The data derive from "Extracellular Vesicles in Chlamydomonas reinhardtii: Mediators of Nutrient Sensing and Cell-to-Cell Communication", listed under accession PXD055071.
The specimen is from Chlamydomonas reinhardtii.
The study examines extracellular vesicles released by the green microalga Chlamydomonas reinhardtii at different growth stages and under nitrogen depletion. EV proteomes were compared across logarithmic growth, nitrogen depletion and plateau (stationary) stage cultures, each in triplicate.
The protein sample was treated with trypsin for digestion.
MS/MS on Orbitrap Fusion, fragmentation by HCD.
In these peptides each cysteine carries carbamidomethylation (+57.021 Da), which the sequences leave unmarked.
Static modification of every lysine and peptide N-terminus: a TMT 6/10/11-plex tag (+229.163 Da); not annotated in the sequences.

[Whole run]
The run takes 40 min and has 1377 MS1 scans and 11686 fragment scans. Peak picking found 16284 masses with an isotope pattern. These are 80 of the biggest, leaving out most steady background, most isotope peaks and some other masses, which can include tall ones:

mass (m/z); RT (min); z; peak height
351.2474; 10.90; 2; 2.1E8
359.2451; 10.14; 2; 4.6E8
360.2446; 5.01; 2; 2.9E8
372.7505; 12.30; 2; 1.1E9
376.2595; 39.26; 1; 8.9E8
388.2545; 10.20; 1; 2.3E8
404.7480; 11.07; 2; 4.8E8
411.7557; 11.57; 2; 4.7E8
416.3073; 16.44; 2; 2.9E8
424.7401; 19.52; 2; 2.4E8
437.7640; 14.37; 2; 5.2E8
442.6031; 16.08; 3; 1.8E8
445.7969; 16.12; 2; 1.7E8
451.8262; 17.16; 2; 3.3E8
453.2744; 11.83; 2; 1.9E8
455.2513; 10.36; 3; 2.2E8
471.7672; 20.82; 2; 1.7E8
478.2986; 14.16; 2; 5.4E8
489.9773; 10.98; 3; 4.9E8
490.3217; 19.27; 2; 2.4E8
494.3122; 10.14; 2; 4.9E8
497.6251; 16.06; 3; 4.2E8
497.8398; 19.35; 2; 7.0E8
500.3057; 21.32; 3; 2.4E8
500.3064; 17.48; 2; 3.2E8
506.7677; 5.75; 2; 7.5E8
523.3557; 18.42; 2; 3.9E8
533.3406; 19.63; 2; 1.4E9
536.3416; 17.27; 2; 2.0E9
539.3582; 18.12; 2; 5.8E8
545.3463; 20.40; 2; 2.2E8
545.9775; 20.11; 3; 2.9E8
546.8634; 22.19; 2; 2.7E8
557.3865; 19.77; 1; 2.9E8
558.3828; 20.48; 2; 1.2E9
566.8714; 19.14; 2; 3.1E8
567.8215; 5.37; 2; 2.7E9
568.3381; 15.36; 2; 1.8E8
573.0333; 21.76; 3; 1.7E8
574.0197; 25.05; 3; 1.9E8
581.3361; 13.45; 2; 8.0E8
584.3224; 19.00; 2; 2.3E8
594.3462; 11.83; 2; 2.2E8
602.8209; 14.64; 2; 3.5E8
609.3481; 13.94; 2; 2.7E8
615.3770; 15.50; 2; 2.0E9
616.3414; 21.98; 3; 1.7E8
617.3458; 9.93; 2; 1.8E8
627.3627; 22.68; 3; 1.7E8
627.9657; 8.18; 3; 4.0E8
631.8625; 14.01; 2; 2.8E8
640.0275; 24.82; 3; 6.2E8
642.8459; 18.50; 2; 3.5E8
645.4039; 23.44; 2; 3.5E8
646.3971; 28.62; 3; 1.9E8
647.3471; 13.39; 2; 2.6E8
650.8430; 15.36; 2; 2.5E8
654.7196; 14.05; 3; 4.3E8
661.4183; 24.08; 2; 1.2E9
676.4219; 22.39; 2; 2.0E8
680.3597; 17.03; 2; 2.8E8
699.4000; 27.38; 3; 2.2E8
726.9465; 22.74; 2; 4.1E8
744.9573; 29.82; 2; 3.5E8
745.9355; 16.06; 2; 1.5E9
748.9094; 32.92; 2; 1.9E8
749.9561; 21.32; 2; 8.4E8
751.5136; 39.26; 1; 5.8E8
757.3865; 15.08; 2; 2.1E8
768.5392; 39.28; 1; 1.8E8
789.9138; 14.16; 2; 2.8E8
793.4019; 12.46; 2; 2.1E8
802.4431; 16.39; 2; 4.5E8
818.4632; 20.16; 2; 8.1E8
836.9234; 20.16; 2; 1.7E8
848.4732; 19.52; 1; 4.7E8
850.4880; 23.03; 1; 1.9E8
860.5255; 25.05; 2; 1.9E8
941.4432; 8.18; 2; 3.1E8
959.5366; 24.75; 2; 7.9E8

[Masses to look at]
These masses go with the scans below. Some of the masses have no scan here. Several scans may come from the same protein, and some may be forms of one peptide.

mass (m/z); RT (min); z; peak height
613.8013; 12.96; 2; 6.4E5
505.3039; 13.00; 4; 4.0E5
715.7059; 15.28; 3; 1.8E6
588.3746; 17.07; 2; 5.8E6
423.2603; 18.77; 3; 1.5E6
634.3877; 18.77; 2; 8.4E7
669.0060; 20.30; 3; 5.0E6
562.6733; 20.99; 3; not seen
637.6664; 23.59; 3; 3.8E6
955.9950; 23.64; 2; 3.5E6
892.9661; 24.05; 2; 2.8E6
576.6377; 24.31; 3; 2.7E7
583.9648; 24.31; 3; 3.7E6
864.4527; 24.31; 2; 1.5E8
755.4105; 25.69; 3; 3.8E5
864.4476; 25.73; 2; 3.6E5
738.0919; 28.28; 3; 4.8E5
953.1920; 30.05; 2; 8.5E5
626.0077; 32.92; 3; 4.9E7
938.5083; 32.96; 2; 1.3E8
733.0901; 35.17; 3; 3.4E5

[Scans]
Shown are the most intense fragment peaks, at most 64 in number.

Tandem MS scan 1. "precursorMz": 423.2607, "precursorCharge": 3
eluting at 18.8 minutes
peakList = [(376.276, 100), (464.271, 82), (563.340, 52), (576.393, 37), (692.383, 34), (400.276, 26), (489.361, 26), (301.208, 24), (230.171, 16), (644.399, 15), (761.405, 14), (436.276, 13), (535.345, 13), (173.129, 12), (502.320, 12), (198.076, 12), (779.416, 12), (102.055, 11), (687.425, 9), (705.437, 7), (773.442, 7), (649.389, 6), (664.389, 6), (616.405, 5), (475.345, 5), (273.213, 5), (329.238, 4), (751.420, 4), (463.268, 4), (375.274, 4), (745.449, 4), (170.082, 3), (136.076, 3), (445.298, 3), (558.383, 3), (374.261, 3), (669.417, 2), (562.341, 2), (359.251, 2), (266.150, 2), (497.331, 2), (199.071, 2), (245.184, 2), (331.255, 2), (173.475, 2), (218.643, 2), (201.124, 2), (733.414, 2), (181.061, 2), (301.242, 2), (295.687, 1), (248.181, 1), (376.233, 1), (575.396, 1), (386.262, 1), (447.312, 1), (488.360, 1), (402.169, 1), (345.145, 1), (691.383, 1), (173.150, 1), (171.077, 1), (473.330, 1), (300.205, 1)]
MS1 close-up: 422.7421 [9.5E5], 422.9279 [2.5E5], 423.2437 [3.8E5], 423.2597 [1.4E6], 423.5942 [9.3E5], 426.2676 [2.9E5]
Top hit: AYVESLK
Confidence in the match: 95%
Could also be: none
Protein: Flagellar associated protein (CHLRE_12g544450v5, A0A2K3D6N5)
Peak assignments: imm E 102.055; imm Y 136.076; SL-CO internal 173.129; SL internal 201.124; whole tag 230.171; y2^2 245.184; a1 273.213; b1 301.208; y1-NH3 359.251; y1 376.276; a2 436.276; b2 464.271; y2 489.361; a3 535.345; y3-H2O 558.383; b3 563.340; y3 576.393; a4 664.389; y4-H2O 687.425; b4 692.383; y4 705.437; a5 751.420; b5-H2O 761.405; b5 779.416

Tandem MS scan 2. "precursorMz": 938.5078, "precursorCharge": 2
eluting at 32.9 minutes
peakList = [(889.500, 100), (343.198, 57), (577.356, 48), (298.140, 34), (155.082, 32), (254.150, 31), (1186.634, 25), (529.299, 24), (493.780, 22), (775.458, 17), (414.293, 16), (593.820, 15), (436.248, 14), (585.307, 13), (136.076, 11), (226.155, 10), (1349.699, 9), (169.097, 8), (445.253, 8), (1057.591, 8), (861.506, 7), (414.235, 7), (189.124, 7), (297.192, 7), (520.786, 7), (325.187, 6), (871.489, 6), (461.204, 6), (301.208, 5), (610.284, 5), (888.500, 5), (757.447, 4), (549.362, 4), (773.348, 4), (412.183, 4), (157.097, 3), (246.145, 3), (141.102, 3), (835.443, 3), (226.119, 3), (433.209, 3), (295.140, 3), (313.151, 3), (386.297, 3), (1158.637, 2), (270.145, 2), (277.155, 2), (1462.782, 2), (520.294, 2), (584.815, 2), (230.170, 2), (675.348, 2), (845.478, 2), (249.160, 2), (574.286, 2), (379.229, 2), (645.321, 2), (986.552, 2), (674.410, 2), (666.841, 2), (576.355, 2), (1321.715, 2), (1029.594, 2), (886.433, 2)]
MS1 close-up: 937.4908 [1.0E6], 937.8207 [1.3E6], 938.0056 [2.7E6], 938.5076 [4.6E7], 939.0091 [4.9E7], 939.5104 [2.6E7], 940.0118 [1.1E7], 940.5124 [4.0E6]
Top hit: AIYPTNPAEYLAPGVA
Confidence in the match: 99%
Could also be: none
Protein: Flagellar associated protein (CHLRE_12g544450v5, A0A2K3D6N5)
Peak assignments: imm Y 136.076; PA-CO internal 141.102; PG internal 155.082; GV internal 157.097; PA internal 169.097; y2 189.124; APG internal 226.119; whole tag 230.170; y3 246.145; IY-CO internal 249.160; PGV internal 254.150; IY internal 277.155; PTN-H2O internal 295.140; PAE internal 298.140; b1 301.208; PTN internal 313.151; y4-H2O 325.187; y4 343.198; a2 386.297; NPAE internal 412.183; y5 414.235; b2 414.293; PAEY internal 461.204; a3 549.362; PAEYL internal 574.286; b3 577.356; PTNPAE internal 610.284; PAEYLA internal 645.321; b4 674.410; b5-H2O 757.447; b5 775.458; a6 861.506; b6-H2O 871.489; b6 889.500; b7 986.552; a8 1029.594; b8 1057.591; a9 1158.637; b9 1186.634; b10 1349.699; b11 1462.782

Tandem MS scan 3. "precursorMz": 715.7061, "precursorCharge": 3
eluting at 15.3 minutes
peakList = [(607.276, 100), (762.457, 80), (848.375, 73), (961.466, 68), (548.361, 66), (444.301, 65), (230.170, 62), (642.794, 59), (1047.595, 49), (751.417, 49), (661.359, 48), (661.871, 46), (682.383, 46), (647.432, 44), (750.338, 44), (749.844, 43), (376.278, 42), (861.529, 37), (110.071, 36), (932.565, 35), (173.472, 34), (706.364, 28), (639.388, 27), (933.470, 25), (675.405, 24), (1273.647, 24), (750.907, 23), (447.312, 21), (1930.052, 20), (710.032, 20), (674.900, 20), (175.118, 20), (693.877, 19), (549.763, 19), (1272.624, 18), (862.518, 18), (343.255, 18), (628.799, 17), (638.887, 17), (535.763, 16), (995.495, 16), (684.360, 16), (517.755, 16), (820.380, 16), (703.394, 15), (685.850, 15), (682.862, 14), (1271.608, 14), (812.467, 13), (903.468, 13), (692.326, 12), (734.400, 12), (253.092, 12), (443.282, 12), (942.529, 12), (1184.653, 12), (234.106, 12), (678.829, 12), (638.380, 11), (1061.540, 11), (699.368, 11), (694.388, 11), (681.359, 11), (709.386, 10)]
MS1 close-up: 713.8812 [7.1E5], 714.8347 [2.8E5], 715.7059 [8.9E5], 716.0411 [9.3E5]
Top hit: SNECQLHDAVDVTAK
Confidence in the match: 99%
Could also be: none
Protein: DOMON domain-containing protein (CHLRE_06g278103v5, A0A2K3DNU6)
Peak assignments: imm H 110.071; whole tag 230.170; HD internal 253.092; y1 376.278; y2 447.312; y3 548.361; b7^2 549.763; b8^2 607.276; b9^2 642.794; y4 647.432; b10^2 692.326; prec-NH3^3 710.032; b11^2 749.844; y5 762.457; a5 820.380; b5 848.375; y6 861.529; y7 932.565; a6 933.470; b6 961.466; y8 1047.595; y9 1184.653

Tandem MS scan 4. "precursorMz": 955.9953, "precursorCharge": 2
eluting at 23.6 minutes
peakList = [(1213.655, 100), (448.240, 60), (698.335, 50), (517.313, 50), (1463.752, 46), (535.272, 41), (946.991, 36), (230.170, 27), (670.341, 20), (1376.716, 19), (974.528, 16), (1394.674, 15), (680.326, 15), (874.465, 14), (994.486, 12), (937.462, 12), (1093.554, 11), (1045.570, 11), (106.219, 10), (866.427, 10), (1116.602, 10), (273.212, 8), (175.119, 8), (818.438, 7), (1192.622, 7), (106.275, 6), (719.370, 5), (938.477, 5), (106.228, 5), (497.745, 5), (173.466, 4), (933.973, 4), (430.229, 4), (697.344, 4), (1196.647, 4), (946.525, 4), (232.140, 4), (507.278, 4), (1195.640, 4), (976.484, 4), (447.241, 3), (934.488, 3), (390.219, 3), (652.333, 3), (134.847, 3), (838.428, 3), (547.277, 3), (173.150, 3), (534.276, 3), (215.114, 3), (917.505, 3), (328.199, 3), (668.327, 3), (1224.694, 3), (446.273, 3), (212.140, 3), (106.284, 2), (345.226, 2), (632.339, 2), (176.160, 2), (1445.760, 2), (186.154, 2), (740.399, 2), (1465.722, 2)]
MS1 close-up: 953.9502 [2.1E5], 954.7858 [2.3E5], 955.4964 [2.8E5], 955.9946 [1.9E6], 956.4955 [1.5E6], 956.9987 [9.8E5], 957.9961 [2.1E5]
Top hit: W(+31.99)SYPAAGVVSDATLGR
Confidence in the match: 90%
Could also be: none
Protein: Flagellar associated protein (CHLRE_12g544450v5, A0A2K3D6N5)
Peak assignments: y1 175.119; y2-NH3 215.114; whole tag 230.170; y2 232.140; y3-NH3 328.199; y3 345.226; y4 446.273; b1 448.240; a2 507.278; y5 517.313; b2 535.272; y6 632.339; a3 670.341; b3-H2O 680.326; b3 698.335; y7 719.370; y8 818.438; a5 838.428; b5 866.427; y9 917.505; b6 937.462; prec-H2O^2 946.991; y10 974.528; b7 994.486; y11 1045.570; b8 1093.554; y12 1116.602; b9 1192.622; y13-H2O 1195.640; y13-H2O 13C 1196.647; y13 1213.655; y14 1376.716; b11 1394.674; y15 1463.752; b12 1465.722

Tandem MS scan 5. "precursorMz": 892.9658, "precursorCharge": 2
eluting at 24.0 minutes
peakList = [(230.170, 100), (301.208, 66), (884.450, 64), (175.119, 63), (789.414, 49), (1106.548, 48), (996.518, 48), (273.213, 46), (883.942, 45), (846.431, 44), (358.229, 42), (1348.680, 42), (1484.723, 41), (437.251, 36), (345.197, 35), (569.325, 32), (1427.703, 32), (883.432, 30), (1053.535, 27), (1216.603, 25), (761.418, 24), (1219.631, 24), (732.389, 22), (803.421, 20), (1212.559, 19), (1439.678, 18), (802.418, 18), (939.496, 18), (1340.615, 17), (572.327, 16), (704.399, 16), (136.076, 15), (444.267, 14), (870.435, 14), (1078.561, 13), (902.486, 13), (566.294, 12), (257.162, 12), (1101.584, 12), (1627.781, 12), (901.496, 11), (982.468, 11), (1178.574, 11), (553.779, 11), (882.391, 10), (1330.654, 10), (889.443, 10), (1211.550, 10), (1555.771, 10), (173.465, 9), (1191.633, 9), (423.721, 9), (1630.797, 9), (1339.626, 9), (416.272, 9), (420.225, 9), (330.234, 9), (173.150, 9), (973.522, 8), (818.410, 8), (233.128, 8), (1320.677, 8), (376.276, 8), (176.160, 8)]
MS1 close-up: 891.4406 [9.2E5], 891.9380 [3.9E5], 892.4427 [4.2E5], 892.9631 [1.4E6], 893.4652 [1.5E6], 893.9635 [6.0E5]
Top hit: unassigned

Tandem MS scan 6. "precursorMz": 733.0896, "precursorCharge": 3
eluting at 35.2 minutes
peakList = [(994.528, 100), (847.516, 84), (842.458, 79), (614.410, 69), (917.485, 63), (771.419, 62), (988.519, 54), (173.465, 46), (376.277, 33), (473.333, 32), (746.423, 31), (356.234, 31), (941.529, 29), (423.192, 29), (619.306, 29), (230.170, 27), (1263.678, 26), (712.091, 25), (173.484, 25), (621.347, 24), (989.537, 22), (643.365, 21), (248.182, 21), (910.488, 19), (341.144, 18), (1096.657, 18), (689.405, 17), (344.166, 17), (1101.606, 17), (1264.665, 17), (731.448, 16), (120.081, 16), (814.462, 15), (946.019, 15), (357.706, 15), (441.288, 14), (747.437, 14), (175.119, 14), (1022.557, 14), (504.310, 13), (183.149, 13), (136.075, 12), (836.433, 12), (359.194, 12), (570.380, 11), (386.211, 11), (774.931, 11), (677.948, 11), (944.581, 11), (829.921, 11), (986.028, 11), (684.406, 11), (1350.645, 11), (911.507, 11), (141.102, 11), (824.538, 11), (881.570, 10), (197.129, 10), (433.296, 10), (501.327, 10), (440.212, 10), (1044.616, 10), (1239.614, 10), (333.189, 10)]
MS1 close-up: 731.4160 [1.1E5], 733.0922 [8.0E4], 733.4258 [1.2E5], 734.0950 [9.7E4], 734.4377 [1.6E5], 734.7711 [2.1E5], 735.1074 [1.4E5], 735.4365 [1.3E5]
Top hit: VATLPLGSGALAGNPFLVDR
Confidence in the match: 90%
Could also be: none
Protein: Argininosuccinate lyase (ARG7, P22675)
Peak assignments: imm F 120.081; y1 175.119; whole tag 230.170; a3 473.333; b3 501.327; b4 614.410; y6 746.423; b6 824.538; y7-H2O 842.458; b7 881.570; y8 917.485; y9 988.519; b10 1096.657; y10 1101.606

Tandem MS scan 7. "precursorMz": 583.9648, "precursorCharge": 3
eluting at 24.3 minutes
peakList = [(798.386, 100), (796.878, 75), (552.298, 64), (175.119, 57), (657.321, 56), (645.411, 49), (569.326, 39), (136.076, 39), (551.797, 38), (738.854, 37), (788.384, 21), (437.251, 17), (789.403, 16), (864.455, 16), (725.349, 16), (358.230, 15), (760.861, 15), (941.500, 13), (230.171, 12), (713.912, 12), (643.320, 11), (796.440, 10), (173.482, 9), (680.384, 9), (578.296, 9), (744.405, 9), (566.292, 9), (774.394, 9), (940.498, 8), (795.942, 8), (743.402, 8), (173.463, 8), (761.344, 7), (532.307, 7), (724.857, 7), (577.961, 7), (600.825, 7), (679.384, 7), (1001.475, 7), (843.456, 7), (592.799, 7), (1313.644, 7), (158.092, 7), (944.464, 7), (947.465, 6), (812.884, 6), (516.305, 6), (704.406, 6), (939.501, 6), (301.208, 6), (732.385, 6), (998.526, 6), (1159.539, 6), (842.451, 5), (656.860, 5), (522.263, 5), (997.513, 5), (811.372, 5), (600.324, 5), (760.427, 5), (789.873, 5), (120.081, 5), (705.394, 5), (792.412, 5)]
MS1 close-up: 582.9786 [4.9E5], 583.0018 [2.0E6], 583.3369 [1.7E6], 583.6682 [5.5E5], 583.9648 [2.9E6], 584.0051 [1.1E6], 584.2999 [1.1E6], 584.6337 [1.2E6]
Top hit: no reliable match

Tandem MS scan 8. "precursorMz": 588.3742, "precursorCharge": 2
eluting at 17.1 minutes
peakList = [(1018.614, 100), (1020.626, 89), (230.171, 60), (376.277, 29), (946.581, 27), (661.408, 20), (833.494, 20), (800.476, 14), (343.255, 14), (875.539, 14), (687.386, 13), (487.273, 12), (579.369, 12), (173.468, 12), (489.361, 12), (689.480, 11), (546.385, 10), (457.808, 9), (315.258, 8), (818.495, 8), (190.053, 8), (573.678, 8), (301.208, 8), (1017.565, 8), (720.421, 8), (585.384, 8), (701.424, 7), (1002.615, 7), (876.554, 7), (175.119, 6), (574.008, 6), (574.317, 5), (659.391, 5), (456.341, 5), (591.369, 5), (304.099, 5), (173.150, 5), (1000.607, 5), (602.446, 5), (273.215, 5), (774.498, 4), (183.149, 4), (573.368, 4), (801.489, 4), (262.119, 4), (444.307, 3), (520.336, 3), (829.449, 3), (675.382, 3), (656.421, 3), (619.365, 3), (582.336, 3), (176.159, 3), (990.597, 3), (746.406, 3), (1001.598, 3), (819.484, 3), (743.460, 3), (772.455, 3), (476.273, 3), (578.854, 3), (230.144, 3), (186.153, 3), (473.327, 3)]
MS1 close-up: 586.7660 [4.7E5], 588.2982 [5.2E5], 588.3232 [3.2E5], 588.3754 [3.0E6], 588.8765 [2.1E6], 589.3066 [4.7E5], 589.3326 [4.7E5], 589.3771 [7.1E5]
Top hit: LLEASGK
Confidence in the match: 98%
Could also be: none
Protein: Protein-serine/threonine phosphatase (CHLRE_03g158050v5, A0A2K3DW70)
Peak assignments: whole tag 230.171; a1 315.258; b1 343.255; y1 376.277; b2 456.341; y3 520.336; y4-H2O 573.368; prec-H2O^2 579.369; b3 585.384; y4 591.369; b4 656.421; y5 720.421; b5 743.460; b6 800.476; y6 833.494

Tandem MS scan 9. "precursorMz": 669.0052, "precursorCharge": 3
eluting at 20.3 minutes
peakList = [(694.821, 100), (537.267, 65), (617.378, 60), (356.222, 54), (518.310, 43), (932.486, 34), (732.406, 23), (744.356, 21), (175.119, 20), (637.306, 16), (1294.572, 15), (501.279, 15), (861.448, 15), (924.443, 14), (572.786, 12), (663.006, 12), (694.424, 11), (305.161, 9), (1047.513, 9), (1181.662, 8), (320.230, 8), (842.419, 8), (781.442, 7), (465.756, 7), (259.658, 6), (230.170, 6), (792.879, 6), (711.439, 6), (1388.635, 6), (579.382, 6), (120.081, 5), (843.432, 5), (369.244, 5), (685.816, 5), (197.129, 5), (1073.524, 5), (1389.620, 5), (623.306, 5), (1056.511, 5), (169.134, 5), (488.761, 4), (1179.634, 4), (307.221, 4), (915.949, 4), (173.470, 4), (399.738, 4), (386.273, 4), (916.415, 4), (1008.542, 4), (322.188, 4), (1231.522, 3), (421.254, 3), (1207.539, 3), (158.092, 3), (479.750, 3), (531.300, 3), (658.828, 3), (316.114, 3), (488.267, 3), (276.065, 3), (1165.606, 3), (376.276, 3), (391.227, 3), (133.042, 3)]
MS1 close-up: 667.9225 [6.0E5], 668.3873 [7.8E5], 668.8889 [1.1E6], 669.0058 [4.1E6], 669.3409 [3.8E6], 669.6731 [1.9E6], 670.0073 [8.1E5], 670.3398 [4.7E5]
Top hit: RPLDSCDAEDVPVFR
Confidence in the match: 99%
Could also be: none
Protein: DOMON domain-containing protein (CHLRE_06g278103v5, A0A2K3DNU6)
Peak assignments: imm F 120.081; imm C(cam) 133.042; y1-NH3 158.092; VP-CO internal 169.134; y1 175.119; VP internal 197.129; whole tag 230.170; y4^2 259.658; CD internal 276.065; y2-NH3 305.161; DAE internal 316.114; y2 322.188; b4^2 356.222; b1 386.273; b5-NH3^2 391.227; b5^2 399.738; y3 421.254; b6^2 479.750; y4-NH3 501.279; y4 518.310; b7^2 537.267; b8^2 572.786; b3-NH3 579.382; y5 617.378; b9^2 637.306; prec-H2O^3 663.006; b10-H2O^2 685.816; b10^2 694.821; b4 711.439; y6 732.406; b11^2 744.356; b5-NH3 781.442; b12^2 792.879; b13^2 842.419; y7-H2O 843.432; y7 861.448; b14^2 915.949; y8 932.486; y9 1047.513; b7 1073.524; y10 1207.539; y11 1294.572; b10 1388.635

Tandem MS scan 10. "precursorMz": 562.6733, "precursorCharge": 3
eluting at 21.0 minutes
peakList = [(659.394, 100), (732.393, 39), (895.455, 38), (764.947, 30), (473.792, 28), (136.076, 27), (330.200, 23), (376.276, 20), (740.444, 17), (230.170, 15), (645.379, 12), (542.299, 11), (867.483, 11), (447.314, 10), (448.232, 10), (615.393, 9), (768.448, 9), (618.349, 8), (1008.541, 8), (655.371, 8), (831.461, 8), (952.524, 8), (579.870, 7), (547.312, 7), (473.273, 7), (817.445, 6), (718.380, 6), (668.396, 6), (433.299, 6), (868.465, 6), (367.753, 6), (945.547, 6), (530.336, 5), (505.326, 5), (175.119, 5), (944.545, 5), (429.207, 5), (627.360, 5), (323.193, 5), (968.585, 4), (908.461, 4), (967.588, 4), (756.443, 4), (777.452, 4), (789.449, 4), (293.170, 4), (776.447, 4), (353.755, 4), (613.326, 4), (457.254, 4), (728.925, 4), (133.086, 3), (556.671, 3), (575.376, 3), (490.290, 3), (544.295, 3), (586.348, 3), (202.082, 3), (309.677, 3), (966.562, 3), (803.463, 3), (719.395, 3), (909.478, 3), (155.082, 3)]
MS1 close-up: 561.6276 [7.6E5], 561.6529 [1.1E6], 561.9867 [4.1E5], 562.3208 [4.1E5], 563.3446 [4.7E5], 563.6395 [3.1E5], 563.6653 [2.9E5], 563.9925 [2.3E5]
Top hit: FKPDLVAPGQR
Confidence in the match: 95%
Could also be: none
Protein: Peptidase S8/S53 domain-containing protein (CHLRE_09g406700v5, A0A2K3DFC3)
Peak assignments: y1 175.119; whole tag 230.170; b2^2 367.753; y4 457.254; b4^2 473.792; b5^2 530.336; prec-H2O^3 556.671; b6^2 579.870; b7^2 615.393; y6 627.360; y7 740.444; y9 952.524

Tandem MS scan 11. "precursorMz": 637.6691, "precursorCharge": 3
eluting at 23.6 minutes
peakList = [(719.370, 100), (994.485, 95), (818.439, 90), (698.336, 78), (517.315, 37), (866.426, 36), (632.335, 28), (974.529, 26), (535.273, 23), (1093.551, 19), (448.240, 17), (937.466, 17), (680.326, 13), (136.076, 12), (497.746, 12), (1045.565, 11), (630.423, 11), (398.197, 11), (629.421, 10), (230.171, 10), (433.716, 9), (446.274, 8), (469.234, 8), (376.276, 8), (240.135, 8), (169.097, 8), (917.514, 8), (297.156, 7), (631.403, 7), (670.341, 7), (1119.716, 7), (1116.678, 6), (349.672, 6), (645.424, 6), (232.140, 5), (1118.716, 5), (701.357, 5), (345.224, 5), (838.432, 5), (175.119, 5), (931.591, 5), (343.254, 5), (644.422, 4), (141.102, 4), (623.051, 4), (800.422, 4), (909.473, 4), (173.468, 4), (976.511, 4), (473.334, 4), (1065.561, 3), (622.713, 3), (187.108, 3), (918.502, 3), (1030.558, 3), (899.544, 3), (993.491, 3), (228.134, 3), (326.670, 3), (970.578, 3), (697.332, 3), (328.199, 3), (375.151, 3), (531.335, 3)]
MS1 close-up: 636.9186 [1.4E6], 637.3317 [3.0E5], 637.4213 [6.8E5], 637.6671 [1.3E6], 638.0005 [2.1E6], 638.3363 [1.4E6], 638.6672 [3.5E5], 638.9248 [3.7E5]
The same neutral mass as scan 4, at another charge and at about the same time. Shared peaks include scan 4's y4, y5, y6, y7, y8, y9, y10 and y11.
Top hit: W(+31.99)SYPAAGVVSDATLGR
Confidence in the match: 90%
Could also be: none
Protein: Flagellar associated protein (CHLRE_12g544450v5, A0A2K3D6N5)
Peak assignments: imm Y 136.076; PA-CO internal 141.102; PA internal 169.097; y1 175.119; VS internal 187.108; AGV internal 228.134; whole tag 230.171; y2 232.140; PAA internal 240.135; PAAG internal 297.156; y3-NH3 328.199; y3 345.224; SDAT internal 375.151; y4 446.274; b1 448.240; y5 517.315; b2 535.273; y6 632.335; a3 670.341; b3-H2O 680.326; b3 698.336; y7-H2O 701.357; y7 719.370; y8-H2O 800.422; y8 818.439; a5 838.432; b5 866.426; a6 909.473; y9 917.514; b6 937.466; y10 974.529; b7 994.485; y11 1045.565; a8 1065.561; b8 1093.551

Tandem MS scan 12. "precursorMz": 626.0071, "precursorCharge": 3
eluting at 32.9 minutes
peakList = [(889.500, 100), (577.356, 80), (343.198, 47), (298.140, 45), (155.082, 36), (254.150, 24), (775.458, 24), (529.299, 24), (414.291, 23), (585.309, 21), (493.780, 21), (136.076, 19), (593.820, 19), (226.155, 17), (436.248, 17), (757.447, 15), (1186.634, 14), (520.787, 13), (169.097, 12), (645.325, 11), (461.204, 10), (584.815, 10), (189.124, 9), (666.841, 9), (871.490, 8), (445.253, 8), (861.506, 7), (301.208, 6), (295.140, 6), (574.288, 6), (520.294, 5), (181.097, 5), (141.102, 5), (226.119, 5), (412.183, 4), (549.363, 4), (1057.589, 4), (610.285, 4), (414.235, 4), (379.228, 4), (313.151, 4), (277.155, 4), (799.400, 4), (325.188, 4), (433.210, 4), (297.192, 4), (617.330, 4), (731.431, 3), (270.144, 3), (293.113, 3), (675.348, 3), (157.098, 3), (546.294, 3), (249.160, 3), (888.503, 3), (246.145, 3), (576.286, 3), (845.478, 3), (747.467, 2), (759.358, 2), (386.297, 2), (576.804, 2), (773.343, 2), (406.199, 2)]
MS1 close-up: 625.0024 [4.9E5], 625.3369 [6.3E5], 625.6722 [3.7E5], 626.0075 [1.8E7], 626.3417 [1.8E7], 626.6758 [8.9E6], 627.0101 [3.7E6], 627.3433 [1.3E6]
The same neutral mass as scan 2, at another charge and at about the same time. The peaks in common include that scan's b5, b6, b8, b9, y2, y3, y4 and y5.
Top hit: AIYPTNPAEYLAPGVA
Confidence in the match: 99%
Could also be: none
Protein: Flagellar associated protein (CHLRE_12g544450v5, A0A2K3D6N5)
Peak assignments: imm Y 136.076; PA-CO internal 141.102; PG internal 155.082; GV internal 157.098; PA internal 169.097; y2 189.124; APG internal 226.119; y3 246.145; IY-CO internal 249.160; PGV internal 254.150; IY internal 277.155; EY internal 293.113; PTN-H2O internal 295.140; PAE internal 298.140; b1 301.208; PTN internal 313.151; y4-H2O 325.188; y4 343.198; a2 386.297; EYL internal 406.199; NPAE internal 412.183; y5 414.235; b2 414.291; PAEY internal 461.204; a3 549.363; PAEYL internal 574.288; b3 577.356; PTNPAE internal 610.285; PAEYLA internal 645.325; b5-H2O 757.447; b5 775.458; a6 861.506; b6-H2O 871.490; b6 889.500; b8 1057.589; b9 1186.634

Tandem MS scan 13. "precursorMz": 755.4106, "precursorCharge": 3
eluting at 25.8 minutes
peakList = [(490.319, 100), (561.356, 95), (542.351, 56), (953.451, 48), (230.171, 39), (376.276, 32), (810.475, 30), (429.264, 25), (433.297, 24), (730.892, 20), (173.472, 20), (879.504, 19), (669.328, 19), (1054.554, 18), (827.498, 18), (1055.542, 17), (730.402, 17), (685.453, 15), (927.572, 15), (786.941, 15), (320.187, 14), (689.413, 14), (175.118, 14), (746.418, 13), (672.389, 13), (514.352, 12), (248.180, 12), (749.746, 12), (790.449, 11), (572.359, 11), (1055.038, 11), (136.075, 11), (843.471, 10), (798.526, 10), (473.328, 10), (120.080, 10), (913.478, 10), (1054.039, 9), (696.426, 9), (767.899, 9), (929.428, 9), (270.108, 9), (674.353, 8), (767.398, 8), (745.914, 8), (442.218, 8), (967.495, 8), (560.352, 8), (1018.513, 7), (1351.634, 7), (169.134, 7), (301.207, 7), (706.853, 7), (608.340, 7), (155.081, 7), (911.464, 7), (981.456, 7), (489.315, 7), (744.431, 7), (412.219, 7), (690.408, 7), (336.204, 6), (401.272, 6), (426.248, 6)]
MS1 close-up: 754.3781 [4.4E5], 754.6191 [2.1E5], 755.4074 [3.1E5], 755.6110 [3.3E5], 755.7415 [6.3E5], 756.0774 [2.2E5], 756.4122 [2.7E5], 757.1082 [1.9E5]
Top hit: TLQIIEPELDEDGRPGPR
Confidence in the match: 90%
Could also be: none
Protein: Uncharacterized protein (CHLRE_01g051750v5, A0A2K3E840)
Peak assignments: y1 175.118; whole tag 230.171; y6^2 320.187; y4 426.248; y8^2 442.218; b3 572.359; y12^2 669.328; b4 685.453; prec-NH3^3 749.746; b5 798.526; b14-NH3^2 911.464; b6 927.572; y17^2 967.495; y9-NH3 981.456

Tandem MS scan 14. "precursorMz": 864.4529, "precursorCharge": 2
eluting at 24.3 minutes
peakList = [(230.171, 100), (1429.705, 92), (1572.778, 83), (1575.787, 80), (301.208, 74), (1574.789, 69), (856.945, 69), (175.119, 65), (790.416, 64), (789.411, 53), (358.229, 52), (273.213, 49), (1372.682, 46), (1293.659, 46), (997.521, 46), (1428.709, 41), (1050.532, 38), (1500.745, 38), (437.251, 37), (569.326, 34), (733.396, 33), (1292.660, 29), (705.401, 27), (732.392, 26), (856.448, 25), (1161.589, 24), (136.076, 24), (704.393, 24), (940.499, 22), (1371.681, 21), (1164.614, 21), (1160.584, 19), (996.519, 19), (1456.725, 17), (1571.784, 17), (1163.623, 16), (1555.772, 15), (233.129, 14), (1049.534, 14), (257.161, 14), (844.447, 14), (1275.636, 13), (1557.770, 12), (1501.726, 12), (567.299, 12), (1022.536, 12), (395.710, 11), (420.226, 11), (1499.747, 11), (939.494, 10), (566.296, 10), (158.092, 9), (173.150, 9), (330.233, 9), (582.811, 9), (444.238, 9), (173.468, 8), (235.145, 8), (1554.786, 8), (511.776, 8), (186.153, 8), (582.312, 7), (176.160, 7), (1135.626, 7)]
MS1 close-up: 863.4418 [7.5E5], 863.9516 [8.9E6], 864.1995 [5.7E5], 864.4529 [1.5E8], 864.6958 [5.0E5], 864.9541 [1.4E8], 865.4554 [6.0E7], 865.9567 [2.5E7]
Top hit: AGPNYGPYIEYVR
Confidence in the match: 99%
Could also be: none
Protein: Flagellar associated protein (CHLRE_12g544450v5, A0A2K3D6N5)
Peak assignments: imm Y 136.076; y1-NH3 158.092; y1 175.119; whole tag 230.171; y2-NH3 257.161; a1 273.213; b1 301.208; a2 330.233; b2 358.229; y3-NH3 420.226; y3 437.251; y4 566.296; b4 569.326; a5 704.393; b5 732.392; b6 789.411; y7 939.494; y8 996.519; b8 1049.534

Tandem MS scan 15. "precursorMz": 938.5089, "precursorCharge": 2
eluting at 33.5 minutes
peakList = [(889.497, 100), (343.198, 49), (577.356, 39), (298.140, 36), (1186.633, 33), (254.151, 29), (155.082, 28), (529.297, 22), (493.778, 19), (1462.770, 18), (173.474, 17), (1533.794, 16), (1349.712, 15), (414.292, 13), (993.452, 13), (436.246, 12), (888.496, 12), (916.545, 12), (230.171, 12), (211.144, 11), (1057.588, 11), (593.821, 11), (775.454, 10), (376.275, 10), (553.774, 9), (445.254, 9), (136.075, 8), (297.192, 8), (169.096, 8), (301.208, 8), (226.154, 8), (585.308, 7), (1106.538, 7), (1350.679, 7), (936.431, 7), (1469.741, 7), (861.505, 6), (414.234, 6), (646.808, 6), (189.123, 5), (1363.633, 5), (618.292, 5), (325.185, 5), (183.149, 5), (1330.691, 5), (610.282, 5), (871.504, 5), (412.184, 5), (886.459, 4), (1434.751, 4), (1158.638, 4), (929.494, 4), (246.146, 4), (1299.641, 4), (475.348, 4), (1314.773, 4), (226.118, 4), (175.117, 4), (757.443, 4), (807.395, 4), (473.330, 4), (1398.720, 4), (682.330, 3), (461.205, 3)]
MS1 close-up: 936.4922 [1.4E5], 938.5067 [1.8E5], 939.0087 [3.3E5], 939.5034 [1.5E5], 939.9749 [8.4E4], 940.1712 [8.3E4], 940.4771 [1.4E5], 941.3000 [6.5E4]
Same precursor as scan 2. Recurring here: scan 2's b8, b9, b10, b11, y2, y3, y4 and y5.
Top hit: AIYPTNPAEYLAPGVA
Confidence in the match: 99%
Could also be: none
Protein: Flagellar associated protein (CHLRE_12g544450v5, A0A2K3D6N5)
Peak assignments: imm Y 136.075; PG internal 155.082; PA internal 169.096; y2 189.123; APG internal 226.118; whole tag 230.171; y3 246.146; PGV internal 254.151; PAE internal 298.140; b1 301.208; y4-H2O 325.185; y4 343.198; NPAE internal 412.184; y5 414.234; b2 414.292; PAEY internal 461.205; b3 577.356; PTNPAE internal 610.282; b5-H2O 757.443; b5 775.454; a6 861.505; b6 889.497; prec-H2O^2 929.494; b8 1057.588; a9 1158.638; b9 1186.633; y13 1299.641; b10 1349.712; b11 1462.770; b12 1533.794

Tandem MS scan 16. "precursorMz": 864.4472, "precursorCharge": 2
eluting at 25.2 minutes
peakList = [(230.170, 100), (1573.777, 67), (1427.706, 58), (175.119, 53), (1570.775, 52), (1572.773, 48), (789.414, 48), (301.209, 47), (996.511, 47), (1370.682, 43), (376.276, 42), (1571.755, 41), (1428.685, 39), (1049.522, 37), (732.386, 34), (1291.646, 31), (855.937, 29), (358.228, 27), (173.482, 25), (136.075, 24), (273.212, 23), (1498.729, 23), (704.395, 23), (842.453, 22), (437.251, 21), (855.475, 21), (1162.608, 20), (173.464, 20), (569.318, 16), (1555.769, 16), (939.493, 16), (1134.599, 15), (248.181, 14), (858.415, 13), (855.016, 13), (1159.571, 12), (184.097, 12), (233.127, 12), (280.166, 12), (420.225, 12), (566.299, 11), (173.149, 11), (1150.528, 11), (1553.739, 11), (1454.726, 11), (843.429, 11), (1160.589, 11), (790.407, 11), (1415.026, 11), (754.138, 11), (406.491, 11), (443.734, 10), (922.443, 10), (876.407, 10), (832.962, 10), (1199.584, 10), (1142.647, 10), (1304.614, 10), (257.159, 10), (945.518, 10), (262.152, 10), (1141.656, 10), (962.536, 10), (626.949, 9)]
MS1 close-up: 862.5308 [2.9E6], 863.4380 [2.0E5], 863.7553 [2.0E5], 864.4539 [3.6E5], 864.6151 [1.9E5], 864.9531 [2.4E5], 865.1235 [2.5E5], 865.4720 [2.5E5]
Same precursor as scan 14. The peaks in common include that scan's b5, b6, b8, y1, y3, y4, y7 and y8.
Top hit: AGPNYGPYIEYVR
Confidence in the match: 90%
Could also be: none
Protein: Flagellar associated protein (CHLRE_12g544450v5, A0A2K3D6N5)
Peak assignments: imm Y 136.075; y1 175.119; whole tag 230.170; y2-NH3 257.159; a1 273.212; b1 301.209; b2 358.228; y3-NH3 420.225; y3 437.251; y4 566.299; b4 569.318; a5 704.395; b5 732.386; b6 789.414; y6 842.453; prec-NH3^2 855.937; y7 939.493; y8 996.511; b8 1049.522; y9 1159.571; b9 1162.608; b10 1291.646; y11 1370.682; y12 1427.706; b11 1454.726

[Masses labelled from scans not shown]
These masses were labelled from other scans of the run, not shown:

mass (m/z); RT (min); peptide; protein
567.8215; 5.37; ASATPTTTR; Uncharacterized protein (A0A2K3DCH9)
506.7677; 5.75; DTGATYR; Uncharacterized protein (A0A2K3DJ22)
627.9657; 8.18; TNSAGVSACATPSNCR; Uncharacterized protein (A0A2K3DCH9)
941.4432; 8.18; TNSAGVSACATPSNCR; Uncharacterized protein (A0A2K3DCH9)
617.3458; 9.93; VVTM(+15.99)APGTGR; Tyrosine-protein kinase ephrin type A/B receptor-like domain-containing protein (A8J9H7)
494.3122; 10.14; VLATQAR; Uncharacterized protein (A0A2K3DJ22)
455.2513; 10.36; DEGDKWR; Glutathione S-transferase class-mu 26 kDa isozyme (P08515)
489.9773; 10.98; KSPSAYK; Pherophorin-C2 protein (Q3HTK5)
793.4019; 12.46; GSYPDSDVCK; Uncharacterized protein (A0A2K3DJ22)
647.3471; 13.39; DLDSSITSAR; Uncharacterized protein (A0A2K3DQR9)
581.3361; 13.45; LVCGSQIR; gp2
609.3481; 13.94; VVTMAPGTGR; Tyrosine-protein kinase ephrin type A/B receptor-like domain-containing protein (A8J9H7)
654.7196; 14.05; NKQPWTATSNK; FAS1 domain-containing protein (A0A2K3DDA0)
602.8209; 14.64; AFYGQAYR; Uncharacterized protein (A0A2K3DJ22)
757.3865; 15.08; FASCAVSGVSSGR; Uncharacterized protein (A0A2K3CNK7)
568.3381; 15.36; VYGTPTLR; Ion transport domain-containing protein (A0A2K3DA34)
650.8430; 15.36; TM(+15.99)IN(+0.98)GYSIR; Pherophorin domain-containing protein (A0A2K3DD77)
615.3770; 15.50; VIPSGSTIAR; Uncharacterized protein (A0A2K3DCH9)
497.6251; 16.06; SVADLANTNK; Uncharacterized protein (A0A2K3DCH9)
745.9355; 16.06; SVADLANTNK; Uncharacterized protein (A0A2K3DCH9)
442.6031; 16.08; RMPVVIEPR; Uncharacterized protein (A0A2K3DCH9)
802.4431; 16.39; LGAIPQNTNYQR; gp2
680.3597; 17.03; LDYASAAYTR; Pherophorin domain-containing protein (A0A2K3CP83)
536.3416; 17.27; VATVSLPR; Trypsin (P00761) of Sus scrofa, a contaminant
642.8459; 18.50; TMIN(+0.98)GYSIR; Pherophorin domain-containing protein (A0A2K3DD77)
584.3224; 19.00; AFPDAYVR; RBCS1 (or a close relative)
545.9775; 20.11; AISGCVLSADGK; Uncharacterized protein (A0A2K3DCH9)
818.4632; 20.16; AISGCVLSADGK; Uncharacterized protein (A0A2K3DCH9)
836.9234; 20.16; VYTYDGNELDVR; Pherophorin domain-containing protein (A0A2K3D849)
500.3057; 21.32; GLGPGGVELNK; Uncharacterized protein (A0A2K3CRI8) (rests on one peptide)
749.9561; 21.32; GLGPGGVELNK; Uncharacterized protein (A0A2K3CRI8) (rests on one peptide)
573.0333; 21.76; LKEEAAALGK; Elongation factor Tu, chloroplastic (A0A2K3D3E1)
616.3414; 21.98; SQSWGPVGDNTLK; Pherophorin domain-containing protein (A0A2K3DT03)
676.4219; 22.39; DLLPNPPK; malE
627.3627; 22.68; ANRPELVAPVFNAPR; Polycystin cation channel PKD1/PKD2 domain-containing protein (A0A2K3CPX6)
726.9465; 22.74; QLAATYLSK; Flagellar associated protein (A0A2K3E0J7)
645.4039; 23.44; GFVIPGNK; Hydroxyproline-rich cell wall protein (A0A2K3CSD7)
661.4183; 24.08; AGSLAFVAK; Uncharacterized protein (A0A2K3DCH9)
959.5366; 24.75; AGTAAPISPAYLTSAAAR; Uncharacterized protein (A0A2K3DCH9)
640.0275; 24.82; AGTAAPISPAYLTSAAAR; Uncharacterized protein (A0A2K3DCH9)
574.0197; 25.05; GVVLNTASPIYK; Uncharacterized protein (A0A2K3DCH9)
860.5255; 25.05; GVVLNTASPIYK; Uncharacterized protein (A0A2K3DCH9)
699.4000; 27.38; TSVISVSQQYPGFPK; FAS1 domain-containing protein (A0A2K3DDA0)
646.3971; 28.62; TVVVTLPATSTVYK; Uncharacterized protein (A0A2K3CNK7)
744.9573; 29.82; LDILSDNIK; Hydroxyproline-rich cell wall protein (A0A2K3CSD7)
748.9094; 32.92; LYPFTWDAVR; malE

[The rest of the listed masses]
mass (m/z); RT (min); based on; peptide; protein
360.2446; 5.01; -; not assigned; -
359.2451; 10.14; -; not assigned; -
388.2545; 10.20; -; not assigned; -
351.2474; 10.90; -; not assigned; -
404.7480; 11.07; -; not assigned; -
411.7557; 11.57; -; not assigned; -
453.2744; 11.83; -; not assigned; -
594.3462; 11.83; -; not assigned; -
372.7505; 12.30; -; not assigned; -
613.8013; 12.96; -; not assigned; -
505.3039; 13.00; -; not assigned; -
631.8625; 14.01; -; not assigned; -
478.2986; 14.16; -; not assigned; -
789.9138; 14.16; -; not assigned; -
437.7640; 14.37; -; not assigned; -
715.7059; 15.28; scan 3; SNECQLHDAVDVTAK; DOMON domain-containing protein (A0A2K3DNU6)
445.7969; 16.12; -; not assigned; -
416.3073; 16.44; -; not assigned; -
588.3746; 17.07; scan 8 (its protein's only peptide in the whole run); LLEASGK; Protein-serine/threonine phosphatase (A0A2K3DW70) (rests on one peptide)
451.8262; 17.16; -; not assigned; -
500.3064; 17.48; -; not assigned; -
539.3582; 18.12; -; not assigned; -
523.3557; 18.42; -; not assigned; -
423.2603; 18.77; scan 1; AYVESLK; Flagellar associated protein (A0A2K3D6N5)
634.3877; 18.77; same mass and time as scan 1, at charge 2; AYVESLK; Flagellar associated protein (A0A2K3D6N5)
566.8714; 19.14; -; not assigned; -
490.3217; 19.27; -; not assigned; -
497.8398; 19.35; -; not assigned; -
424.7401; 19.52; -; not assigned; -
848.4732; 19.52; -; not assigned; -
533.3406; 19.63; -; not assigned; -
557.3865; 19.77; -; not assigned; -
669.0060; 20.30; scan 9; RPLDSCDAEDVPVFR; DOMON domain-containing protein (A0A2K3DNU6)
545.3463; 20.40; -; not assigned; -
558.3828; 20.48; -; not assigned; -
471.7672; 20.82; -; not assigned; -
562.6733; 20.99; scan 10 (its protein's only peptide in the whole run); FKPDLVAPGQR; Peptidase S8/S53 domain-containing protein (A0A2K3DFC3) (rests on one peptide)
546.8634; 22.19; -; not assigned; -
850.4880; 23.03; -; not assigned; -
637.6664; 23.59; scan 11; W(+31.99)SYPAAGVVSDATLGR; Flagellar associated protein (A0A2K3D6N5)
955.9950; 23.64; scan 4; W(+31.99)SYPAAGVVSDATLGR; Flagellar associated protein (A0A2K3D6N5)
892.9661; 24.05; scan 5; not assigned; -
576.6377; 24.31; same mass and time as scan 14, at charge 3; AGPNYGPYIEYVR; Flagellar associated protein (A0A2K3D6N5)
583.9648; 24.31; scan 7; not assigned; -
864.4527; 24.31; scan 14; AGPNYGPYIEYVR; Flagellar associated protein (A0A2K3D6N5)
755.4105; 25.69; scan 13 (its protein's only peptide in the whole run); TLQIIEPELDEDGRPGPR; Uncharacterized protein (A0A2K3E840) (rests on one peptide)
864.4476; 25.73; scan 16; AGPNYGPYIEYVR; Flagellar associated protein (A0A2K3D6N5)
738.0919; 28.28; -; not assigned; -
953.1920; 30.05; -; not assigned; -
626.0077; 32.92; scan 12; AIYPTNPAEYLAPGVA; Flagellar associated protein (A0A2K3D6N5)
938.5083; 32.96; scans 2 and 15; AIYPTNPAEYLAPGVA; Flagellar associated protein (A0A2K3D6N5)
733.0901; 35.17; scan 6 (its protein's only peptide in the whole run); VATLPLGSGALAGNPFLVDR; ARG7 (rests on one peptide)
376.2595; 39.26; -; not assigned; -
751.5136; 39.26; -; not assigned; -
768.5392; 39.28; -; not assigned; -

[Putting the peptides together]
- Scans 1, 2, 4, 11, 12, 14, 15 and 16: 4 peptides of Flagellar associated protein (CHLRE_12g544450v5, A0A2K3D6N5). These scans cover residues 343-349, 670-685, 748-760 and 765-780 of its 784 residues.
- Scans 3 and 9: 2 peptides of DOMON domain-containing protein (CHLRE_06g278103v5, A0A2K3DNU6). These scans cover residues 140-154 and 579-593 of its 650 residues.